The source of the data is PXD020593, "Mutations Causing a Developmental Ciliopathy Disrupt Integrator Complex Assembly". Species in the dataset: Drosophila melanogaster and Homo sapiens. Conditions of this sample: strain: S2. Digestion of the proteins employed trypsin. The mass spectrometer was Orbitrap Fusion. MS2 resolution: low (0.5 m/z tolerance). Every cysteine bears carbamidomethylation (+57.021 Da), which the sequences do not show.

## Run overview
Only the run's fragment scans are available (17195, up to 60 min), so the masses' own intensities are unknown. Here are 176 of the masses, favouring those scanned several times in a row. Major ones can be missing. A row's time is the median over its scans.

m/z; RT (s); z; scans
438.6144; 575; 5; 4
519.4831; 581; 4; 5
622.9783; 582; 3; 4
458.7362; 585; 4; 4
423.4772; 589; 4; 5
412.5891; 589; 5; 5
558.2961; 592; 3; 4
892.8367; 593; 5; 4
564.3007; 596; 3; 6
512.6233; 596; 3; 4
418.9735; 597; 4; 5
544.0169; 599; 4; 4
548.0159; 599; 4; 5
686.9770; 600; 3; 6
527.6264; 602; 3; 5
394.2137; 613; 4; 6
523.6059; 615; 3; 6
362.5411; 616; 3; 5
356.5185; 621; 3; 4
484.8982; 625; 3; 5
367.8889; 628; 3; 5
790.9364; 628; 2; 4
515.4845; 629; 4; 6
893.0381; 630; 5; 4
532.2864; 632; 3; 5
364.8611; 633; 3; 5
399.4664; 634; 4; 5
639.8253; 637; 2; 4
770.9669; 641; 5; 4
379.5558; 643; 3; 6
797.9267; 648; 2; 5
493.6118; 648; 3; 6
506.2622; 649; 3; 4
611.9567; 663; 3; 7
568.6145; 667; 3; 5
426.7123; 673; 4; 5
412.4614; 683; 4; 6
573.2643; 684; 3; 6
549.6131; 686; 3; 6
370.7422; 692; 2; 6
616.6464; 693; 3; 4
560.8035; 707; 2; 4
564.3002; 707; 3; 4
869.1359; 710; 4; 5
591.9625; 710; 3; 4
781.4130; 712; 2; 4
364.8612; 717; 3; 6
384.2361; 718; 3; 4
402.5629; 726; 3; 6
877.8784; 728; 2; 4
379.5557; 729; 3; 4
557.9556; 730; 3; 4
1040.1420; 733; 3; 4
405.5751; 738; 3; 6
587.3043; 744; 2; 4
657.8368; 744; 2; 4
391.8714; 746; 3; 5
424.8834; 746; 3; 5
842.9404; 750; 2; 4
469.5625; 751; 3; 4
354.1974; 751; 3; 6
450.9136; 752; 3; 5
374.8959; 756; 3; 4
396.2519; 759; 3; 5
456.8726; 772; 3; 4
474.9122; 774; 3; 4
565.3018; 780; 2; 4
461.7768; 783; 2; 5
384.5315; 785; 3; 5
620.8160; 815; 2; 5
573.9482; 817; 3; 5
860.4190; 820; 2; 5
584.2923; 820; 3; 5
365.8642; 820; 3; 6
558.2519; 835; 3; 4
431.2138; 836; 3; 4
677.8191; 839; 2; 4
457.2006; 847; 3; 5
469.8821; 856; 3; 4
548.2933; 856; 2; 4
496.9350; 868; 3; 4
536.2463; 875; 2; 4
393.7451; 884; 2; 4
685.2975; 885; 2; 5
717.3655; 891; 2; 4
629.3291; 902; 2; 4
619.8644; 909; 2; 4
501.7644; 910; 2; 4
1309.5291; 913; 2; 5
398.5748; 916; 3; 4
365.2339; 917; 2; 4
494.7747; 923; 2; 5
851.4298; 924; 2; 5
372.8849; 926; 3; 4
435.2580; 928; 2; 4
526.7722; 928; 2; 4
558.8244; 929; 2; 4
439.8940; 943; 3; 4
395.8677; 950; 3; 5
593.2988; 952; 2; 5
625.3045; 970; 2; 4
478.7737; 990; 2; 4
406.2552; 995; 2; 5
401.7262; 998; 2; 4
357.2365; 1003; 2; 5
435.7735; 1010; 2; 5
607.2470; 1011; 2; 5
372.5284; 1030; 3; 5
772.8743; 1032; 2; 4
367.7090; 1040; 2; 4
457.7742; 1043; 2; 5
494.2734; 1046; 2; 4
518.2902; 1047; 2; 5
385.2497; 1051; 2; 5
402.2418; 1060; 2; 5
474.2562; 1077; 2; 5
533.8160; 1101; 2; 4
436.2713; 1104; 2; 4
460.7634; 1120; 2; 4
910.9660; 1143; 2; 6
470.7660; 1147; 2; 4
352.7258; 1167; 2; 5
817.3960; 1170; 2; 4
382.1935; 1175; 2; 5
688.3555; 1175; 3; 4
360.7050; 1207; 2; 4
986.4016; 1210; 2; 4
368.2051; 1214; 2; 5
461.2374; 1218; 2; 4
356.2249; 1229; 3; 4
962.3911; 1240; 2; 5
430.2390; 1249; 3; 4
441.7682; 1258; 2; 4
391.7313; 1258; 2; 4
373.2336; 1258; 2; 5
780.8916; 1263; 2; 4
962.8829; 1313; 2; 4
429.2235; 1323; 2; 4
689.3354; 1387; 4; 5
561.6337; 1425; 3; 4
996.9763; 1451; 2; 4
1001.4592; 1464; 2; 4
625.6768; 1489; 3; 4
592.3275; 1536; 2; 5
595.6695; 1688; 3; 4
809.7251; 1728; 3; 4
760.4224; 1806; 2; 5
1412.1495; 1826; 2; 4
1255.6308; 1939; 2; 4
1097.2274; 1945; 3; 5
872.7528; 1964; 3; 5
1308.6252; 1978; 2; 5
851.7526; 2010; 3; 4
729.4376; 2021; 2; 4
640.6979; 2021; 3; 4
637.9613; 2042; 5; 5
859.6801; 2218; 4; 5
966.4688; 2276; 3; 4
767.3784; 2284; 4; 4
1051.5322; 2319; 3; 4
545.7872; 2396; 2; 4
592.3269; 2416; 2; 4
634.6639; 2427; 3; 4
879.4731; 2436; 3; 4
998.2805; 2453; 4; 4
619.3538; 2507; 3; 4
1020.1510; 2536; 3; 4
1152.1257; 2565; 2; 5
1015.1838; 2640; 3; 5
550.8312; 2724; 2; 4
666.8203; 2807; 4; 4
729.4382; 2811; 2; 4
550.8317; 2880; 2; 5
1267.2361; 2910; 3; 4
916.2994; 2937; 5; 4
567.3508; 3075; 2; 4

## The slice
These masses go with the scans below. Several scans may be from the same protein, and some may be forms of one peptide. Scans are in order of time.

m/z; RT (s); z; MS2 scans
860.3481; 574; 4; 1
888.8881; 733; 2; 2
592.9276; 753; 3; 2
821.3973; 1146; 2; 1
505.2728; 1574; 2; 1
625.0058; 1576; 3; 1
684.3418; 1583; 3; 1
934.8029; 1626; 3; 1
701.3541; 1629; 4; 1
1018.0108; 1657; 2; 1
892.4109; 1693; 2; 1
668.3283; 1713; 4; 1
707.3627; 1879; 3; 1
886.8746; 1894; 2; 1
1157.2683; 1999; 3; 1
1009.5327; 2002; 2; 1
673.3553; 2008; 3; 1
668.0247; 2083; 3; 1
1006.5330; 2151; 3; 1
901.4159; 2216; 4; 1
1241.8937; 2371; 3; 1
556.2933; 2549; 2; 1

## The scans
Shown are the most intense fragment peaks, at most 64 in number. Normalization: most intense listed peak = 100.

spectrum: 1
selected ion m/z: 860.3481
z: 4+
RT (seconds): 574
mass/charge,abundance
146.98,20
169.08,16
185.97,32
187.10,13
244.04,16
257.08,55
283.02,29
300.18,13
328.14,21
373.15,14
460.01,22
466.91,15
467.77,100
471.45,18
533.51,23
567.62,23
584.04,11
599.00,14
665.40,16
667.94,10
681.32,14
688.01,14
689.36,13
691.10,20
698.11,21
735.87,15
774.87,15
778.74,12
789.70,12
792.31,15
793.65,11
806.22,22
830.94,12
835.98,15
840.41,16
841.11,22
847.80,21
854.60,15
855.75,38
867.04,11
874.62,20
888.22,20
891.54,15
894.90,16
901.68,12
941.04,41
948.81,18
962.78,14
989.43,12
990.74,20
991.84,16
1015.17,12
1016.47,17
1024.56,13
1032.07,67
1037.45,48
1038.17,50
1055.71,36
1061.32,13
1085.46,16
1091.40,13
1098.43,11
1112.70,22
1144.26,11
Peaks accounted for: 146.98: y1 +K; 373.15: y3 +PE; 460.01: y4 +S; 665.40: y12^2+; 1037.45: y27^3+; 1061.32: y28^3+ +A; 185.97: b2 +AN; 257.08: b3 +A; 328.14: b4 +A; 584.04: b16^3+; 990.74: b18^2+ +DD; 855.75: precursor-H2O^4+
Peptide: ANAAPVEKHEDNDDDQDDENSGEEEHSSPEK isolated at M+1
How sure: tentative, 50%
Lower-ranked matches: ANAAPVEKHEDN(deam)DDDQDDENSGEEEHSSPEK, speculative, 20%; ANAAPVEKHEDNDDDQ(deam)DDENSGEEEHSSPEK, speculative, 10%; ANAAPVEKHEDNDDDQDDEN(deam)SGEEEHSSPEK, speculative, 10%; something unlisted, speculative, 10%
Protein: Chromosomal protein D1 (D1, P22058)

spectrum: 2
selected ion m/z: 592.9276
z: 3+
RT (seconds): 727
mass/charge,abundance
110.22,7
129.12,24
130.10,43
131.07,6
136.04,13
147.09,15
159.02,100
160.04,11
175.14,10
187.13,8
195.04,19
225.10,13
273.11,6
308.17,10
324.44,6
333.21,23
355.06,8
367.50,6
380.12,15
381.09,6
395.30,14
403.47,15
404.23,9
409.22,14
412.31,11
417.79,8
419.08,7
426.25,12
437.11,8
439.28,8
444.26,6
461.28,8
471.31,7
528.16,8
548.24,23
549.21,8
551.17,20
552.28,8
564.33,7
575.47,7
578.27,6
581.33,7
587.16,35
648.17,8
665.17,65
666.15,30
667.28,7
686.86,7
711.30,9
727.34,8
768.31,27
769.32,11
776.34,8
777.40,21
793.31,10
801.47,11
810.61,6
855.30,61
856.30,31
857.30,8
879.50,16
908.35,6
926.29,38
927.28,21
Peaks accounted for: 147.09: y1 +K; 461.28: y4 +QGE; 548.24: y5 +S; 711.30: y6 +Y; 768.31: y7 +G; 855.30: y8 +S; 926.29: y9 +A; 195.04: b2 +HG; 380.12: b5 +GGA; 437.11: b6 +G; 551.17: b7 +N; 665.17: b8 +N; 426.25: b9^2+ +W; 129.12: y1-H2O; 444.26: y4-NH3; 908.35: y9-H2O; 648.17: b8-NH3; 333.21: y3 or b8^2+; 587.16: precursor-H2O^3+; 136.04: imm. Y; 159.02: imm. W; 549.21: y5 isotope; 552.28: b7 isotope; 666.15: b8 isotope; 769.32: y7 isotope; 856.30: y8 isotope; 927.28: y9 isotope
Peptide: HGGGAGNNWASGYSQGEK
How sure: firm, 99%
Lower-ranked matches: none found
Protein: Tubulin gamma-1 chain (gammaTub23C, P23257)

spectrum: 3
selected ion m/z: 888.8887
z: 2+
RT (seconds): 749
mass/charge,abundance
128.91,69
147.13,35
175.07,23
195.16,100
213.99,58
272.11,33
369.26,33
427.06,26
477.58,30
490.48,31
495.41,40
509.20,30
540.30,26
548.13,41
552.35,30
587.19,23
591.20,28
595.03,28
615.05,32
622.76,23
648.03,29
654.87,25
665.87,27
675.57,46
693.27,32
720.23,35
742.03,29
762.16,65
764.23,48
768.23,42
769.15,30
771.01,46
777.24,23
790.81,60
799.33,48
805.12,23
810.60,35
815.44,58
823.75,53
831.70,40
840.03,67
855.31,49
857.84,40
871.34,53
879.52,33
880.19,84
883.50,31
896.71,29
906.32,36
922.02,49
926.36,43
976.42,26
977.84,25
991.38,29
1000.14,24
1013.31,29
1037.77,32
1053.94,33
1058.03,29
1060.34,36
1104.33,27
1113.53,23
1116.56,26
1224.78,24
Same neutral mass as scan 2, at another charge and at about the same time. Shared peaks include scan 2's b2, y1, y5, y7, y8 and y9.
Peaks accounted for: 147.13: y1 +K; 548.13: y5; 768.23: y7 +GY; 855.31: y8 +S; 926.36: y9 +A; 195.16: b2 +HG; 648.03: b8-NH3; 991.38: b11-H2O; 880.19: precursor-H2O^2+
Peptide: HGGGAGNNWASGYSQGEK
How sure: good, 90%
Lower-ranked matches: none found
Protein: Tubulin gamma-1 chain (gammaTub23C, P23257)

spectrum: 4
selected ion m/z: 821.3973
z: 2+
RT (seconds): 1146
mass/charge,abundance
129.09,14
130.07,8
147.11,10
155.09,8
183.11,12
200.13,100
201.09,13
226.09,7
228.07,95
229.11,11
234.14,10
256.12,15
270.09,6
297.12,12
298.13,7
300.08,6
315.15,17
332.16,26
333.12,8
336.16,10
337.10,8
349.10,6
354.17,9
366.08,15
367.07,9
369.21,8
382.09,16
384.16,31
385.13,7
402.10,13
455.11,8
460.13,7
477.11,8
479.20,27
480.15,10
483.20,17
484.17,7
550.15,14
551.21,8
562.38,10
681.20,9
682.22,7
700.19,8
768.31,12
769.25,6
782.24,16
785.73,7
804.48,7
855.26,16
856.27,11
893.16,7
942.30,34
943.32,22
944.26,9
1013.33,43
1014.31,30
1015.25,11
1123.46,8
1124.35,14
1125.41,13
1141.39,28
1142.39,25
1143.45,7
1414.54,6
Peaks accounted for: 147.11: y1 +K; 332.16: y3 +GQ; 479.20: y4 +F; 550.15: y5 +A; 681.20: y6 +M; 768.31: y7 +S; 855.26: y8 +S; 942.30: y9 +S; 1013.33: y10 +A; 1141.39: y11 +Q; 1414.54: y14 +SSV; 228.07: b2 +NI; 315.15: b3 +S; 402.10: b4 +S; 700.19: b7 +VQA; 1123.46: y11-H2O; 1124.35: y11-NH3; 562.38: y11-H2O^2+; 297.12: b3-H2O; 384.16: b4-H2O; 483.20: b5-H2O; 200.13: a2; 480.15: y4 isotope; 1014.31: y10 isotope; 1125.41: y11-NH3 isotope; 1142.39: y11 isotope
Peptide: NISSVQASSSMAFGQK
How sure: firm, 99%
Lower-ranked matches: none found
Protein: Host cell factor (Hcf, Q9V4C8)

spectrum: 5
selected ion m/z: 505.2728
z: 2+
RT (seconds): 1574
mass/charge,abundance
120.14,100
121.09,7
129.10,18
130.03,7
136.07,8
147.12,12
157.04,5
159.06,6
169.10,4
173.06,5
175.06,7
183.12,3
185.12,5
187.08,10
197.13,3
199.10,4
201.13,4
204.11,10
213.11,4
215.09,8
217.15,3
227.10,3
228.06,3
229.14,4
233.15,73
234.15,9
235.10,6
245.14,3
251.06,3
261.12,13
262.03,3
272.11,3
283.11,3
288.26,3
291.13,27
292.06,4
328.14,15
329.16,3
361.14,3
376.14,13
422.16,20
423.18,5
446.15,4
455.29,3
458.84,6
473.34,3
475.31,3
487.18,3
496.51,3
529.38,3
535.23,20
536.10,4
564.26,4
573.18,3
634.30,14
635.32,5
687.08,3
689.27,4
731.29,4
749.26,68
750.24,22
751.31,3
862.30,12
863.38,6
Peaks accounted for: 147.12: y1 +K; 204.11: y2 +G; 291.13: y3 +S; 422.16: y4 +M; 535.23: y5 +L; 634.30: y6 +V; 749.26: y7 +D; 862.30: y8 +L; 261.12: b2 +FL; 376.14: b3 +D; 475.31: b4 +V; 129.10: y1-H2O; 187.08: y2-NH3; 731.29: y7-H2O; 233.15: a2; 423.18: y4 isotope; 536.10: y5 isotope; 635.32: y6 isotope; 750.24: y7 isotope
Peptide: FLDVLMSGK
How sure: firm, 99%
Lower-ranked matches: none found
Protein: RRP15-like protein (CG3817, Q9VFE6)

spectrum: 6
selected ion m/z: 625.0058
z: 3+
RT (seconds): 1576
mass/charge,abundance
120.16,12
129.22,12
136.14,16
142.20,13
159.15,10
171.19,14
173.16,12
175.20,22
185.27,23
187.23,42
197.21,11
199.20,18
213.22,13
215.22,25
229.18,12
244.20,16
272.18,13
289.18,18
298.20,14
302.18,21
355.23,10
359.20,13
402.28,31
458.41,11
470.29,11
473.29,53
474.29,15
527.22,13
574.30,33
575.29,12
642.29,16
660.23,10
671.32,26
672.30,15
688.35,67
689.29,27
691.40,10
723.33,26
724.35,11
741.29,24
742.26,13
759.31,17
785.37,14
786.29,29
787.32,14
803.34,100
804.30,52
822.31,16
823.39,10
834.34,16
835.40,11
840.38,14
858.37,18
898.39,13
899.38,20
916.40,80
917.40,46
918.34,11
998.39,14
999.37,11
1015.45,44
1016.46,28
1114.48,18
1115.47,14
Peaks accounted for: 175.20: y1 +R; 289.18: y2 +N; 402.28: y3 +L; 473.29: y4 +A; 574.30: y5 +T; 688.35: y6 +N; 803.34: y7 +D; 916.40: y8 +L; 1015.45: y9 +V; 1114.48: y10 +V; 215.22: b2 +LT; 458.41: b5 +TAA; 660.23: b7 +DS; 759.31: b8 +V; 858.37: b9 +V; 272.18: y2-NH3; 671.32: y6-NH3; 785.37: y7-H2O; 786.29: y7-NH3; 898.39: y8-H2O; 899.38: y8-NH3; 298.20: b3-H2O; 741.29: b8-H2O; 470.29: b10-H2O^2+; 187.23: a2; 474.29: y4 isotope; 575.29: y5 isotope; 672.30: y6-NH3 isotope; 689.29: y6 isotope; 742.26: b8-H2O isotope; 787.32: y7-NH3 isotope; 804.30: y7 isotope; 917.40: y8 isotope; 1016.46: y9 isotope; 1115.47: y10 isotope
Peptide: LTTAADSVVVLDNTALNR
How sure: firm, 99%
Lower-ranked matches: none found
Protein: Tubulin gamma-1 chain (gammaTub23C, P23257)

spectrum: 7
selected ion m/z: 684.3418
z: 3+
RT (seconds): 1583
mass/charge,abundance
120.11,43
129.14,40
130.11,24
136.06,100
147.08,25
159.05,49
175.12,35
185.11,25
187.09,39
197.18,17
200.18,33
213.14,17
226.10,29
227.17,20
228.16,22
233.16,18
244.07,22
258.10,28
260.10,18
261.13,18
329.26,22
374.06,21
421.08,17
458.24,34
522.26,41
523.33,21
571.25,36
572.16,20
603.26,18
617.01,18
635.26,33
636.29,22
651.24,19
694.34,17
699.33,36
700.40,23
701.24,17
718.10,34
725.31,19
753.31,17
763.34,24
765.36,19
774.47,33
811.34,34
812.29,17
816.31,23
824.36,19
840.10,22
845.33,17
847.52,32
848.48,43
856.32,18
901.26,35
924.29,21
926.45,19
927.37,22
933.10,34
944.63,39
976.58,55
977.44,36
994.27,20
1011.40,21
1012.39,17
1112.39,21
Peaks accounted for: 175.12: y1 +R; 651.24: y5; 811.34: y6 +C; 1011.40: y8 +SI; 1112.39: y9 +T; 718.10: y12^2+ +ANH; 774.47: y13^2+ +L; 933.10: y16^2+ +GLM(ox); 976.58: y17^2+ +S; 187.09: b2 +VS; 244.07: b3 +G; 159.05: a2; 226.10: b3-H2O or y3^2+; 120.11: imm. F; 812.29: y6 isotope; 1012.39: y8 isotope
Peptide: VSGLM(ox)LANHTSICSLFER
How sure: firm, 99%
Lower-ranked matches: none found
Protein: Tubulin gamma-1 chain (gammaTub23C, P23257)

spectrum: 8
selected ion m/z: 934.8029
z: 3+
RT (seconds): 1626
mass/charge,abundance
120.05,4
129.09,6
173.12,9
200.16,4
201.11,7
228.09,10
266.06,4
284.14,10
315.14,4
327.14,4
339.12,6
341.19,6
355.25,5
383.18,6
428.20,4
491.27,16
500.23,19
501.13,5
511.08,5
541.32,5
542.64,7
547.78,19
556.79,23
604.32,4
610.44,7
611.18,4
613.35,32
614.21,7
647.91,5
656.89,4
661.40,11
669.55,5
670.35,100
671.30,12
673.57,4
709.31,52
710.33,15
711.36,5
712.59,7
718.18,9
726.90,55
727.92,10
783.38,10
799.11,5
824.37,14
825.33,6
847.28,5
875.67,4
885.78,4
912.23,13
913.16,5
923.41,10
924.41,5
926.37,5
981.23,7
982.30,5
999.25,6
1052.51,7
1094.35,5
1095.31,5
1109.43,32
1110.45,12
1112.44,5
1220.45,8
Peaks accounted for: 284.14: y2 +HK; 383.18: y3 +V; 511.08: y4 +Q; 709.31: y6 +PT; 355.25: y6^2+; 824.37: y7 +D; 923.41: y8 +V; 1052.51: y9 +E; 1109.43: y10 +G; 339.12: b3 +SNH; 799.11: b6 +HCY; 912.23: b7 +I; 999.25: b8 +S; 500.23: b8^2+; 1112.44: b9 +I; 556.79: b9^2+; 613.35: b10^2+ +L; 670.35: b11^2+ +N; 726.90: b12^2+ +I; 783.38: b13^2+ +I; 847.28: b14^2+ +Q; 129.09: y1-H2O; 266.06: y2-H2O; 1220.45: y11-NH3; 491.27: b8-H2O^2+; 1094.35: b9-H2O; 547.78: b9-H2O^2+; 661.40: b11-H2O^2+; 718.18: b12-H2O^2+ or b12-NH3^2+; 710.33: y6 isotope; 825.33: y7 isotope; 913.16: b7 isotope; 924.41: y8 isotope; 1110.45: y10 isotope
Peptide: SNHHCYISILNIIQGEVDPTQVHK
How sure: firm, 99%
Lower-ranked matches: none found
Protein: Tubulin gamma-1 chain (gammaTub23C, P23257)

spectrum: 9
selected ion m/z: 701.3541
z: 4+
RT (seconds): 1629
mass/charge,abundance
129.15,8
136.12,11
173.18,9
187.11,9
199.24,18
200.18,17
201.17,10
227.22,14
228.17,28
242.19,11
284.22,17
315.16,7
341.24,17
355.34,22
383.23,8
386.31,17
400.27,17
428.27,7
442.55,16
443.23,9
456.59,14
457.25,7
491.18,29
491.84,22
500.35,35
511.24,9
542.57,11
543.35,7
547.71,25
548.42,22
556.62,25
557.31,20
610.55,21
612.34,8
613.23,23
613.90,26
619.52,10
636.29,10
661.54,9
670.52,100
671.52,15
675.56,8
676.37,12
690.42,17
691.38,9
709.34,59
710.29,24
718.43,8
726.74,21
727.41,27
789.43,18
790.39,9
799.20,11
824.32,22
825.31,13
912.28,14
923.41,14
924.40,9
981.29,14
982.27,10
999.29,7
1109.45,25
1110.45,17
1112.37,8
Same neutral mass as scan 8, in a different charge state and at about the same time. Recurring here: that scan's y2, y3, y4, y6, y6^2+, y7, y8 and y10.
Peaks accounted for: 284.22: y2 +HK; 383.23: y3 +V; 511.24: y4 +Q; 612.34: y5 +T; 709.34: y6 +P; 355.34: y6^2+; 824.32: y7 +D; 923.41: y8 +V; 1109.45: y10 +GE; 619.52: y11^2+ +Q; 675.56: y12^2+ +I; 789.43: y14^2+ +NI; 636.29: b5; 799.20: b6 +Y; 400.27: b6^2+; 912.28: b7 +I; 456.59: b7^2+; 999.29: b8 +S; 500.35: b8^2+; 1112.37: b9 +I; 556.62: b9^2+; 613.23: b10^2+ +L; 670.52: b11^2+ +N; 726.74: b12^2+ +I; 129.15: y1-H2O; 136.12: imm. Y; 710.29: y6 isotope; 825.31: y7 isotope; 924.40: y8 isotope; 1110.45: y10 isotope
Peptide: SNHHCYISILNIIQGEVDPTQVHK
How sure: firm, 99%
Lower-ranked matches: none found
Protein: Tubulin gamma-1 chain (gammaTub23C, P23257)

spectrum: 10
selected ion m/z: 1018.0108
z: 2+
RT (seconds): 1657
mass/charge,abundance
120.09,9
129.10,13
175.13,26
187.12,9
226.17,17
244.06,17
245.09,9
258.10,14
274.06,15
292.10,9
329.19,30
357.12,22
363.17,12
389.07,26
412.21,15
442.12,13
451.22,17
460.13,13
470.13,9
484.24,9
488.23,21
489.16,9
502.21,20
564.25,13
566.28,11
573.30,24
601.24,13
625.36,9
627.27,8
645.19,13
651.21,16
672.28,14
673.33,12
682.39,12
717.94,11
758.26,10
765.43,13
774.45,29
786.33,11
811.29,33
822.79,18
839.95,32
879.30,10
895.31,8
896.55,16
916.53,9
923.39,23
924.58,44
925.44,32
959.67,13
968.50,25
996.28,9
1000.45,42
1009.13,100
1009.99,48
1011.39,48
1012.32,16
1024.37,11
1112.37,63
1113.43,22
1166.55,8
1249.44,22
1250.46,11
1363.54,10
Against scan 7, the neutral mass is about 16.00 Da lighter. Recurring here: that scan's b3, y1, y5, y6, y8, y9, y12^2+ and y13^2+. Shifted by that mass, divided by the ion's charge: scan 7's y17^2+ to 968.50.
Peaks accounted for: 175.13: y1 +R; 451.22: y3 +FE; 564.25: y4 +L; 651.21: y5 +S; 811.29: y6 +C; 924.58: y7 +I; 1011.39: y8 +S; 1112.37: y9 +T; 1249.44: y10 +H; 625.36: y10^2+; 1363.54: y11 +N; 682.39: y11^2+; 717.94: y12^2+ +A; 774.45: y13^2+ +L; 839.95: y14^2+ +M; 896.55: y15^2+ +L; 968.50: y17^2+ +SG; 187.12: b2 +VS; 244.06: b3 +G; 357.12: b4 +L; 488.23: b5 +M; 601.24: b6 +L; 672.28: b7 +A; 786.33: b8 +N; 923.39: b9 +H; 1024.37: b10 +T; 226.17: b3-H2O; 470.13: b5-H2O; 329.19: a4; 460.13: a5; 573.30: a6; 758.26: a8; 1009.13: precursor-H2O^2+; 120.09: imm. F; 489.16: b5 isotope; 925.44: y7 isotope; 1012.32: y8 isotope; 1113.43: y9 isotope; 1250.46: y10 isotope
Peptide: VSGLMLANHTSICSLFER
How sure: firm, 99%
Lower-ranked matches: none found
Protein: Tubulin gamma-1 chain (gammaTub23C, P23257)

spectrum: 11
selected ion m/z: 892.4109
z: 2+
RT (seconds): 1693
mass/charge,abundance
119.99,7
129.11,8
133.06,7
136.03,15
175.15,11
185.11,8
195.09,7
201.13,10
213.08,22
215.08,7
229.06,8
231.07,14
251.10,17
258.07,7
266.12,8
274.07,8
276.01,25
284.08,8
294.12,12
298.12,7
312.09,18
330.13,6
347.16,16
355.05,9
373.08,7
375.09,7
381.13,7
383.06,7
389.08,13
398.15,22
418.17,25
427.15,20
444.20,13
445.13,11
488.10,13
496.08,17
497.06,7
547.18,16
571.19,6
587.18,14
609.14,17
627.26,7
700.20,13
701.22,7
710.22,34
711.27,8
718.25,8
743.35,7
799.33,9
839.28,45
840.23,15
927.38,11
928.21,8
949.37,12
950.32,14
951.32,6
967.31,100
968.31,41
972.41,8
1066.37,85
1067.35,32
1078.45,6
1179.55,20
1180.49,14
Peaks accounted for: 175.15: y1 +R; 276.01: y2 +T; 347.16: y3 +A; 418.17: y4 +A; 547.18: y5 +E; 710.22: y6 +Y; 839.28: y7 +E; 967.31: y8 +Q; 1066.37: y9 +V; 1179.55: y10 +L; 231.07: b2 +ET; 445.13: b4 +VD; 718.25: b6 +CL; 258.07: y2-H2O; 949.37: y8-H2O; 950.32: y8-NH3; 213.08: b2-H2O; 312.09: b3-H2O; 427.15: b4-H2O; 587.18: b5-H2O; 700.20: b6-H2O; 799.33: b7-H2O; 927.38: b8-H2O; 136.03: imm. Y; 711.27: y6 isotope; 840.23: y7 isotope; 928.21: b8-H2O isotope; 951.32: y8-NH3 isotope; 968.31: y8 isotope; 1067.35: y9 isotope; 1180.49: y10 isotope
Peptide: ETVDCLVQEYEAATR
How sure: firm, 99%
Lower-ranked matches: none found
Protein: Tubulin gamma-1 chain (gammaTub23C, P23257)

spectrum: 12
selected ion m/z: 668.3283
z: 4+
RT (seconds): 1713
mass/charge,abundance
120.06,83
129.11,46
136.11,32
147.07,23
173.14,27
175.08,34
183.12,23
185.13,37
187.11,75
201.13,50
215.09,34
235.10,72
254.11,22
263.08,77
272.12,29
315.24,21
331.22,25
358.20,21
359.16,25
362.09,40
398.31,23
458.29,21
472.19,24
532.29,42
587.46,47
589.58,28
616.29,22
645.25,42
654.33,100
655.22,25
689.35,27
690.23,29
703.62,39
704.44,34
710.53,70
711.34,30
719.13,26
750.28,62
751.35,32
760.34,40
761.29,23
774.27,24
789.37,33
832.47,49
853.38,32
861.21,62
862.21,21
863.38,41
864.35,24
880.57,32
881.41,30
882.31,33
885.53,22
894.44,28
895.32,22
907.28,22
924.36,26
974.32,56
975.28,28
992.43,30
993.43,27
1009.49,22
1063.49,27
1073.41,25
Peaks accounted for: none
Peptide: unassigned

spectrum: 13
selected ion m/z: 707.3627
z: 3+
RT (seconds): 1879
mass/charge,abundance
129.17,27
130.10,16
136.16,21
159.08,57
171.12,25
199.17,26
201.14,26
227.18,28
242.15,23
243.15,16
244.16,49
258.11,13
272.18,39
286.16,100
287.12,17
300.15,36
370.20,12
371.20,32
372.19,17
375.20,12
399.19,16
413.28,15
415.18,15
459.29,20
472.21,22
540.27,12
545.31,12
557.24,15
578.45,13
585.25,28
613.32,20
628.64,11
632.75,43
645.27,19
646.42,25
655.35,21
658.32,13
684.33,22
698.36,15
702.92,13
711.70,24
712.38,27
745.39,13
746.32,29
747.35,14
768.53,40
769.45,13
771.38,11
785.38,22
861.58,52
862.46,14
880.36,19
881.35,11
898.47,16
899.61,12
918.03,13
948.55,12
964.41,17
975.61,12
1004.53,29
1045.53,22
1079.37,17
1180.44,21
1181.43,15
Peaks accounted for: 244.16: y2 +PK; 459.29: y4 +SK; 645.27: y5 +W; 746.32: y6 +T; 964.41: y8 +SM; 1079.37: y9 +D; 540.27: y9^2+; 1180.44: y10 +T; 655.35: y11^2+ +E; 711.70: y12^2+ +L; 768.53: y13^2+ +L; 861.58: y14^2+ +W; 918.03: y15^2+ +L; 975.61: y16^2+ +D; 171.12: b2 +LG; 286.16: b3 +D; 399.19: b4 +L; 585.25: b5 +W; 698.36: b6 +L; 227.18: y2-NH3; 646.42: y11-H2O^2+; 613.32: b11-H2O^2+; 258.11: a3; 371.20: a4; 159.08: imm. W; 747.35: y6 isotope; 1181.43: y10 isotope
Peptide: LGDLWLLETDSMTWSKPK
How sure: firm, 99%
Lower-ranked matches: none found
Protein: Host cell factor (Hcf, Q9V4C8)

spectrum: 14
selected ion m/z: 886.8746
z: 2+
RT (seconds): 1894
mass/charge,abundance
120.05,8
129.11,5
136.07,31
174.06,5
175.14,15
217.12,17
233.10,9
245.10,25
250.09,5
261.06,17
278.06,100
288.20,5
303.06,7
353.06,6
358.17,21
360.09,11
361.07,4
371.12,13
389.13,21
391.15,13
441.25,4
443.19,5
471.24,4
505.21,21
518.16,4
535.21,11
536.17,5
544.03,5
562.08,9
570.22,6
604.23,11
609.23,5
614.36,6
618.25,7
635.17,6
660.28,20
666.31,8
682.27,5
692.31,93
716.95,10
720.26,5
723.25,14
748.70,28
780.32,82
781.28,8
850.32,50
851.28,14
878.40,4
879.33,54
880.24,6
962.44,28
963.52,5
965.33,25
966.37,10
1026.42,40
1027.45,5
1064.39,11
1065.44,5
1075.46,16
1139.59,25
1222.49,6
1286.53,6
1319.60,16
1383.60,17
Peaks accounted for: 175.14: y1 +R; 535.21: y5; 682.27: y6 +F; 850.32: y8 +PA; 965.33: y9 +D; 1064.39: y10 +V; 174.06: b1 +(ac)-M; 303.06: b2 +E; 360.09: b3 +G; 562.08: b5 +SD; 518.16: y5-NH3; 544.03: b5-H2O; 780.32: a7; 120.05: imm. F; 536.17: y5 isotope; 851.28: y8 isotope; 966.37: y9 isotope; 1065.44: y10 isotope
Peptide: (ac)-MEGSDFVDPAFSSGER
How sure: good, 90%
Lower-ranked matches: none found
Protein: Host cell factor (Hcf, Q9V4C8)

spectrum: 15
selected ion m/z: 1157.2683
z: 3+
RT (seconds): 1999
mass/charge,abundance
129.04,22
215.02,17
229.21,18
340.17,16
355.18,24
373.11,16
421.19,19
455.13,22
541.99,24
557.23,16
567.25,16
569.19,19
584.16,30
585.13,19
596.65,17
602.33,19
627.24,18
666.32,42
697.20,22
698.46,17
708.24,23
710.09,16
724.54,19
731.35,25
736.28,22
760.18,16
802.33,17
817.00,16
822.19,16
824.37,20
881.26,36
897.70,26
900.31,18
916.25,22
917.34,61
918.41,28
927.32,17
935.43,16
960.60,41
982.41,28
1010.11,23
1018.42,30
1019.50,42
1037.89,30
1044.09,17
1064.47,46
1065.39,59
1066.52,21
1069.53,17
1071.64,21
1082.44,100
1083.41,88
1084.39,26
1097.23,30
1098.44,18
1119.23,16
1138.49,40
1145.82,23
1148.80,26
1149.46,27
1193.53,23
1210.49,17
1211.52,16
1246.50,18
Peaks accounted for: 708.24: y6; 822.19: y7 +N; 1082.44: y9 +PY; 1210.49: y10 +Q; 355.18: b3 +KLI; 584.16: b5 +QT; 731.35: b6 +F; 917.34: b8 +SV; 1064.47: b9 +F; 824.37: b14^2+; 881.26: b15^2+ +I; 982.41: b17^2+ +SD; 1065.39: y9-NH3; 567.25: b5-NH3; 918.41: b8 isotope; 1066.52: y9-NH3 isotope; 1211.52: y10 isotope
Peptide: KLIQTFSVFPNQDEISDVVVQPYNSM(ox)LTLK
How sure: good, 90%
Lower-ranked matches: none found
Protein: Tubulin gamma-1 chain (gammaTub23C, P23257)

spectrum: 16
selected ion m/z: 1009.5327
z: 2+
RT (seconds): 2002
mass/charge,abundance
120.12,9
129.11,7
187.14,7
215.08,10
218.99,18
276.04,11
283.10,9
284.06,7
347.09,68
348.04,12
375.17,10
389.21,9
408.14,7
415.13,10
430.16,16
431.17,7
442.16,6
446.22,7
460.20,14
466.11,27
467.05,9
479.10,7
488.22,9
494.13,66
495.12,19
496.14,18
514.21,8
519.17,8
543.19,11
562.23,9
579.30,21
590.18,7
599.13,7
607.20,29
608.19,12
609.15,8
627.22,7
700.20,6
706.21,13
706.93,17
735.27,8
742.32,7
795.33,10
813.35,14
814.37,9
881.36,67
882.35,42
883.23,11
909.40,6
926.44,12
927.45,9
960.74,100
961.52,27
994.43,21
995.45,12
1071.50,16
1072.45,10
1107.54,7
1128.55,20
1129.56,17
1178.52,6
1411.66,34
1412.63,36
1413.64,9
Peaks accounted for: 375.17: y3 +LSR; 446.22: y4 +A; 488.22: y9^2+; 1071.50: y10 +P; 1128.55: y11 +G; 1411.66: y13 +PW; 706.21: y13^2+; 218.99: b2 +M(ox)A; 347.09: b3 +Q; 494.13: b4 +F; 607.20: b5 +I; 590.18: b5-NH3; 466.11: a4; 579.30: a5; 120.12: imm. F; 495.12: b4 isotope; 608.19: b5 isotope; 1072.45: y10 isotope; 1129.56: y11 isotope; 1412.63: y13 isotope
Peptide: M(ox)AQFIPWGPTSIQVALSR
How sure: firm, 99%
Lower-ranked matches: none found
Protein: Tubulin gamma-1 chain (gammaTub23C, P23257)

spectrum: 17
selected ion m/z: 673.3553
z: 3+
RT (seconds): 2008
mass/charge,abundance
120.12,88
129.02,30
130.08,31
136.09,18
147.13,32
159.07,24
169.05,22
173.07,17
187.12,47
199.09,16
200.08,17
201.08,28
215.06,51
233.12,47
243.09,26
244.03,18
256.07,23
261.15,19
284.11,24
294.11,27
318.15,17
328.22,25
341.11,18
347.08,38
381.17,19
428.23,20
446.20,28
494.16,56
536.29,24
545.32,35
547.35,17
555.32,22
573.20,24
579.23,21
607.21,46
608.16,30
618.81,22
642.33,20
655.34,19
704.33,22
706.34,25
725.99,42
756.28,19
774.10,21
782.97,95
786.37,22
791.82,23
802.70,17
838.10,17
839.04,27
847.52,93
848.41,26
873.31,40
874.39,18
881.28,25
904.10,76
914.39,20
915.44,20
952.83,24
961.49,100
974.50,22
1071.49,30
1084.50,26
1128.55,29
Same neutral mass as scan 16, in a different charge state and at about the same time. The peaks in common include that scan's b3, b4, b5, y4, y10, y11 and y13^2+.
Peaks accounted for: 446.20: y4; 545.32: y5 +V; 786.37: y7 +IQ; 974.50: y9 +TS; 1071.49: y10 +P; 536.29: y10^2+; 1128.55: y11 +G; 706.34: y13^2+ +PW; 347.08: b3 +M(ox)AQ; 494.16: b4 +F; 607.21: b5 +I; 704.33: b6 +P; 573.20: b10^2+; 428.23: y4-H2O; 655.34: y6-H2O; 201.08: b2-H2O; 579.23: a5; 873.31: y8 or b7-NH3; 120.12: imm. F; 159.07: imm. W
Peptide: M(ox)AQFIPWGPTSIQVALSR
How sure: firm, 99%
Lower-ranked matches: none found
Protein: Tubulin gamma-1 chain (gammaTub23C, P23257)

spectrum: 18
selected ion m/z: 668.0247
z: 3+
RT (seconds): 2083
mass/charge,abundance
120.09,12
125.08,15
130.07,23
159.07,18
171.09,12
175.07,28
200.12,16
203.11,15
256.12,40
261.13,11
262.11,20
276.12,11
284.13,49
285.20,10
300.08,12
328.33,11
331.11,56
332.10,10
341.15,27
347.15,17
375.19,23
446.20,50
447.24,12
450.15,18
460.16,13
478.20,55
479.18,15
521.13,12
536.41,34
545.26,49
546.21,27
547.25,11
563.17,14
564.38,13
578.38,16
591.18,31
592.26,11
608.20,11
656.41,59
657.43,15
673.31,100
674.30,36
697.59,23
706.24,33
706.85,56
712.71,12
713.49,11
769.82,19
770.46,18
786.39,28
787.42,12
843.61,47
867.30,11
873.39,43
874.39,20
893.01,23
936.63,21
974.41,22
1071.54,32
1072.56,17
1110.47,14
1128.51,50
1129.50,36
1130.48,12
Relative to scan 17, this peptide measures about 15.99 Da lighter. Recurring here: scan 17's y4, y5, y7, y9, y10, y10^2+ and y11. Shifted by that mass: that scan's b3 to 331.11, b4 to 478.20, b5 to 591.18.
Peaks accounted for: 175.07: y1 +R; 262.11: y2 +S; 375.19: y3 +L; 446.20: y4 +A; 545.26: y5 +V; 673.31: y6 +Q; 786.39: y7 +I; 873.39: y8 +S; 974.41: y9 +T; 1071.54: y10 +P; 536.41: y10^2+; 1128.51: y11 +G; 706.85: y13^2+ +PW; 203.11: b2 +MA; 331.11: b3 +Q; 478.20: b4 +F; 591.18: b5 +I; 460.16: b4-H2O; 656.41: b12-H2O^2+; 769.82: b14-H2O^2+; 450.15: a4; 120.09: imm. F; 159.07: imm. W; 447.24: y4 isotope; 479.18: b4 isotope; 592.26: b5 isotope; 674.30: y6 isotope; 787.42: y7 isotope; 1072.56: y10 isotope
Peptide: MAQFIPWGPTSIQVALSR
How sure: firm, 99%
Lower-ranked matches: none found
Protein: Tubulin gamma-1 chain (gammaTub23C, P23257)

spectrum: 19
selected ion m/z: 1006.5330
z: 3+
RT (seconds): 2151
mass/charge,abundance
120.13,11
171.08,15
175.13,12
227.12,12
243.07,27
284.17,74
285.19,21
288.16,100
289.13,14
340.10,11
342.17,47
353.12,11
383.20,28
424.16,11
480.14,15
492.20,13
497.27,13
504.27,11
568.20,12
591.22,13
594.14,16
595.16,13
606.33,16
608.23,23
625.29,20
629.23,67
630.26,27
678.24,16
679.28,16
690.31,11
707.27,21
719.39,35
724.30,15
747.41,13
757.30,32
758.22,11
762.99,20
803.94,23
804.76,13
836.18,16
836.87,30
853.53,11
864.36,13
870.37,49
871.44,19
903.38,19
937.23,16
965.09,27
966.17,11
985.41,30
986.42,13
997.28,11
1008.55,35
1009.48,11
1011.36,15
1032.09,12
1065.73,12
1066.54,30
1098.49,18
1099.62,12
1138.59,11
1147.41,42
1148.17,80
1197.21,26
Peaks accounted for: 175.13: y1 +R; 288.16: y2 +L; 591.22: y5 +TTT; 678.24: y6 +S; 864.36: y8 +SV; 1011.36: y9 +M(ox); 762.99: y14^2+; 492.20: b4; 606.33: b5 +N; 690.31: b12^2+; 747.41: b13^2+ +N; 803.94: b14^2+ +L; 853.53: b15^2+ +V; 120.13: imm. F
Peptide: LHIQNPSFSQINNLVSTIM(ox)SVSTTTLR
How sure: firm, 99%
Lower-ranked matches: none found
Protein: Tubulin gamma-1 chain (gammaTub23C, P23257)

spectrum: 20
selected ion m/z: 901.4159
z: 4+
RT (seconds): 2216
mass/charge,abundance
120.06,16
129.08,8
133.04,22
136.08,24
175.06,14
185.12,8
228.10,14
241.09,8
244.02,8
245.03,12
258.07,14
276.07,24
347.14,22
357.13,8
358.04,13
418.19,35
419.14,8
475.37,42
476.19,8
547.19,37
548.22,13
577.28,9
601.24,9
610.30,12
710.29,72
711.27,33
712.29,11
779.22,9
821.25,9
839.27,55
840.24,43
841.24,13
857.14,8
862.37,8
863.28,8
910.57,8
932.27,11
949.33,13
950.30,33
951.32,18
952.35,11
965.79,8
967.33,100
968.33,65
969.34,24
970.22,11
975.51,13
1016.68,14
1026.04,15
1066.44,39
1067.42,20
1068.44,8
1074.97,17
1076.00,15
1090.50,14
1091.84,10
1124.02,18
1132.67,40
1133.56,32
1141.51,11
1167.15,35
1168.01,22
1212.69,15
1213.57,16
Against scan 11, the neutral mass is about 1818.83 Da heavier. The peaks in common include that scan's y2, y3, y4, y5, y6, y7, y8 and y9.
Peaks accounted for: 175.06: y1 +R; 276.07: y2 +T; 347.14: y3 +A; 418.19: y4 +A; 547.19: y5 +E; 710.29: y6 +Y; 839.27: y7 +E; 967.33: y8 +Q; 1066.44: y9 +V; 245.03: b2 +ED; 358.04: b3 +I; 863.28: b7; 1090.50: b9 +LN; 610.30: b10^2+ +E; 910.57: b15^2+; 1074.97: b18^2+ +ETV; 1132.67: b19^2+ +D; 1212.69: b20^2+ +C; 258.07: y2-H2O; 821.25: y7-H2O; 949.33: y8-H2O; 950.30: y8-NH3; 965.79: b16-H2O^2+; 120.06: imm. F; 136.08: imm. Y; 419.14: y4 isotope; 548.22: y5 isotope; 711.27: y6 isotope; 951.32: y8-NH3 isotope; 968.33: y8 isotope; 1067.42: y9 isotope
Peptide: EDIFKDDLNELDESRETVDCLVQEYEAATR
How sure: firm, 99%
Lower-ranked matches: none found
Protein: Tubulin gamma-1 chain (gammaTub23C, P23257)

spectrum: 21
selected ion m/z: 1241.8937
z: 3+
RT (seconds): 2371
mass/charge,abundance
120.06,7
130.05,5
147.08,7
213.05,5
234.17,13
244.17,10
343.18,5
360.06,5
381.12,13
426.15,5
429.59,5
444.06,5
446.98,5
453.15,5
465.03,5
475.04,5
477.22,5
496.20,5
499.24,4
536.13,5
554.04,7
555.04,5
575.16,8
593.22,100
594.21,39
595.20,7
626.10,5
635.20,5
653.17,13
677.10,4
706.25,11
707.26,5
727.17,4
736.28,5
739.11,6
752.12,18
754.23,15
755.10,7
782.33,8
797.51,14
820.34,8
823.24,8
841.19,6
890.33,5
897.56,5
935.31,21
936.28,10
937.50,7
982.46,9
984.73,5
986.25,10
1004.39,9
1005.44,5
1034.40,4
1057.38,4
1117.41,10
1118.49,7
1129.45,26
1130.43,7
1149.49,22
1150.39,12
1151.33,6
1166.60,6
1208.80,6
Peaks accounted for: 147.08: y1 +K; 234.17: y2 +S; 381.12: y3 +F; 496.20: y4 +D; 593.22: y5 +P; 706.25: y6 +L; 820.34: y7 +N; 935.31: y8 +D; 1034.40: y9 +V; 1149.49: y10 +D; 453.15: b4; 554.04: b5 +T; 653.17: b6 +V; 754.23: b7 +T; 841.19: b8 +S; 1004.39: b9 +Y; 1117.41: b10 +I; 797.51: b14^2+; 897.56: b16^2+ +IS; 130.05: y1-NH3; 536.13: b5-H2O; 635.20: b6-H2O; 736.28: b7-H2O; 823.24: b8-H2O; 575.16: y5-H2O or y10^2+; 120.06: imm. F; 594.21: y5 isotope; 707.26: y6 isotope; 755.10: b7 isotope; 936.28: y8 isotope; 1005.44: b9 isotope; 1118.49: b10 isotope; 1150.39: y10 isotope
Peptide: DLSHTVTSYIDSNCISDSFFDGIDVDNLPDFSK
How sure: firm, 99%
Lower-ranked matches: none found
Protein: Host cell factor (Hcf, Q9V4C8)

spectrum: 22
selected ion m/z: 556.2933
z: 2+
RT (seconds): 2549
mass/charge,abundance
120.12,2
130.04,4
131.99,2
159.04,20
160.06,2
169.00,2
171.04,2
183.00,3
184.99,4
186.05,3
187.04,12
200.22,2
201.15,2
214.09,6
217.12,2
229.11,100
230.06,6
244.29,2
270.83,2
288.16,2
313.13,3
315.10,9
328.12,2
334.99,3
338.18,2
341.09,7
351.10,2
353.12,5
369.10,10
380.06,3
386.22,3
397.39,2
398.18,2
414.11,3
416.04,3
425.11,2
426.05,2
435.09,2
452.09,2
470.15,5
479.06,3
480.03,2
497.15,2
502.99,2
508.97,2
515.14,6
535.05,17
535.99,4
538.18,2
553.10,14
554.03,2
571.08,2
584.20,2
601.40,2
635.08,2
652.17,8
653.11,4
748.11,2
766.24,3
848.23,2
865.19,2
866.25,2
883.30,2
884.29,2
Peaks accounted for: 229.11: y2 +PL; 183.00: b2 +(pyro)-QA; 369.10: b3 +W; 470.15: b4 +T; 452.09: b4-H2O; 553.10: b5-H2O; 652.17: b6-H2O; 766.24: b7-H2O; 341.09: a3; 159.04: imm. W; 554.03: b5-H2O isotope
Peptide: (pyro)-QAWTTVNVPL
How sure: firm, 99%
Lower-ranked matches: none found
Protein: GEO12024p1 (Dmel\CG15019, Q9VZC8)

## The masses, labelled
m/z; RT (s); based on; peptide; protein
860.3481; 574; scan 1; ANAAPVEKHEDNDDDQDDENSGEEEHSSPEK isolated at M+1 (modification uncertain); D1
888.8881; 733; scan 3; HGGGAGNNWASGYSQGEK; gammaTub23C
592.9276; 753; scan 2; HGGGAGNNWASGYSQGEK; gammaTub23C
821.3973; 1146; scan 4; NISSVQASSSMAFGQK; Hcf
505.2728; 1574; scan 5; FLDVLMSGK; CG3817
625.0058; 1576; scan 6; LTTAADSVVVLDNTALNR; gammaTub23C
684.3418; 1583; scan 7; VSGLM(ox)LANHTSICSLFER; gammaTub23C
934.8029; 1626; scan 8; SNHHCYISILNIIQGEVDPTQVHK; gammaTub23C
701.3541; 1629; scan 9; SNHHCYISILNIIQGEVDPTQVHK; gammaTub23C
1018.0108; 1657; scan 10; VSGLMLANHTSICSLFER; gammaTub23C
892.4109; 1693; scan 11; ETVDCLVQEYEAATR; gammaTub23C
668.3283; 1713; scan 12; unknown; -
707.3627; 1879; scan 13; LGDLWLLETDSMTWSKPK; Hcf
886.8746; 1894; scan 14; (ac)-MEGSDFVDPAFSSGER; Hcf
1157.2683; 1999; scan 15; KLIQTFSVFPNQDEISDVVVQPYNSM(ox)LTLK; gammaTub23C
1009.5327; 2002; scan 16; M(ox)AQFIPWGPTSIQVALSR; gammaTub23C
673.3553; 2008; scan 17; M(ox)AQFIPWGPTSIQVALSR; gammaTub23C
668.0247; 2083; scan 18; MAQFIPWGPTSIQVALSR; gammaTub23C
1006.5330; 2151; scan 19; LHIQNPSFSQINNLVSTIM(ox)SVSTTTLR; gammaTub23C
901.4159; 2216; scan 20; EDIFKDDLNELDESRETVDCLVQEYEAATR; gammaTub23C
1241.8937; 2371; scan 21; DLSHTVTSYIDSNCISDSFFDGIDVDNLPDFSK; Hcf
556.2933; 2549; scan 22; (pyro)-QAWTTVNVPL; GEO12024p1 (Q9VZC8)

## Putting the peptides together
- Scans 2, 3, 6, 7, 8, 9, 10, 11, 15, 16, 17, 18, 19 and 20: 9 peptides of Tubulin gamma-1 chain (gammaTub23C, P23257). These scans cover residues 96-113, 164-193, 195-212, 218-244, 317-340, 350-367, 378-395 and 416-445 of its 475 residues.
- Scans 4, 13, 14 and 21: 4 peptides of Host cell factor (Hcf, Q9V4C8). These scans cover residues 1-16, 271-288, 885-900 and 1271-1303 of its 1500 residues.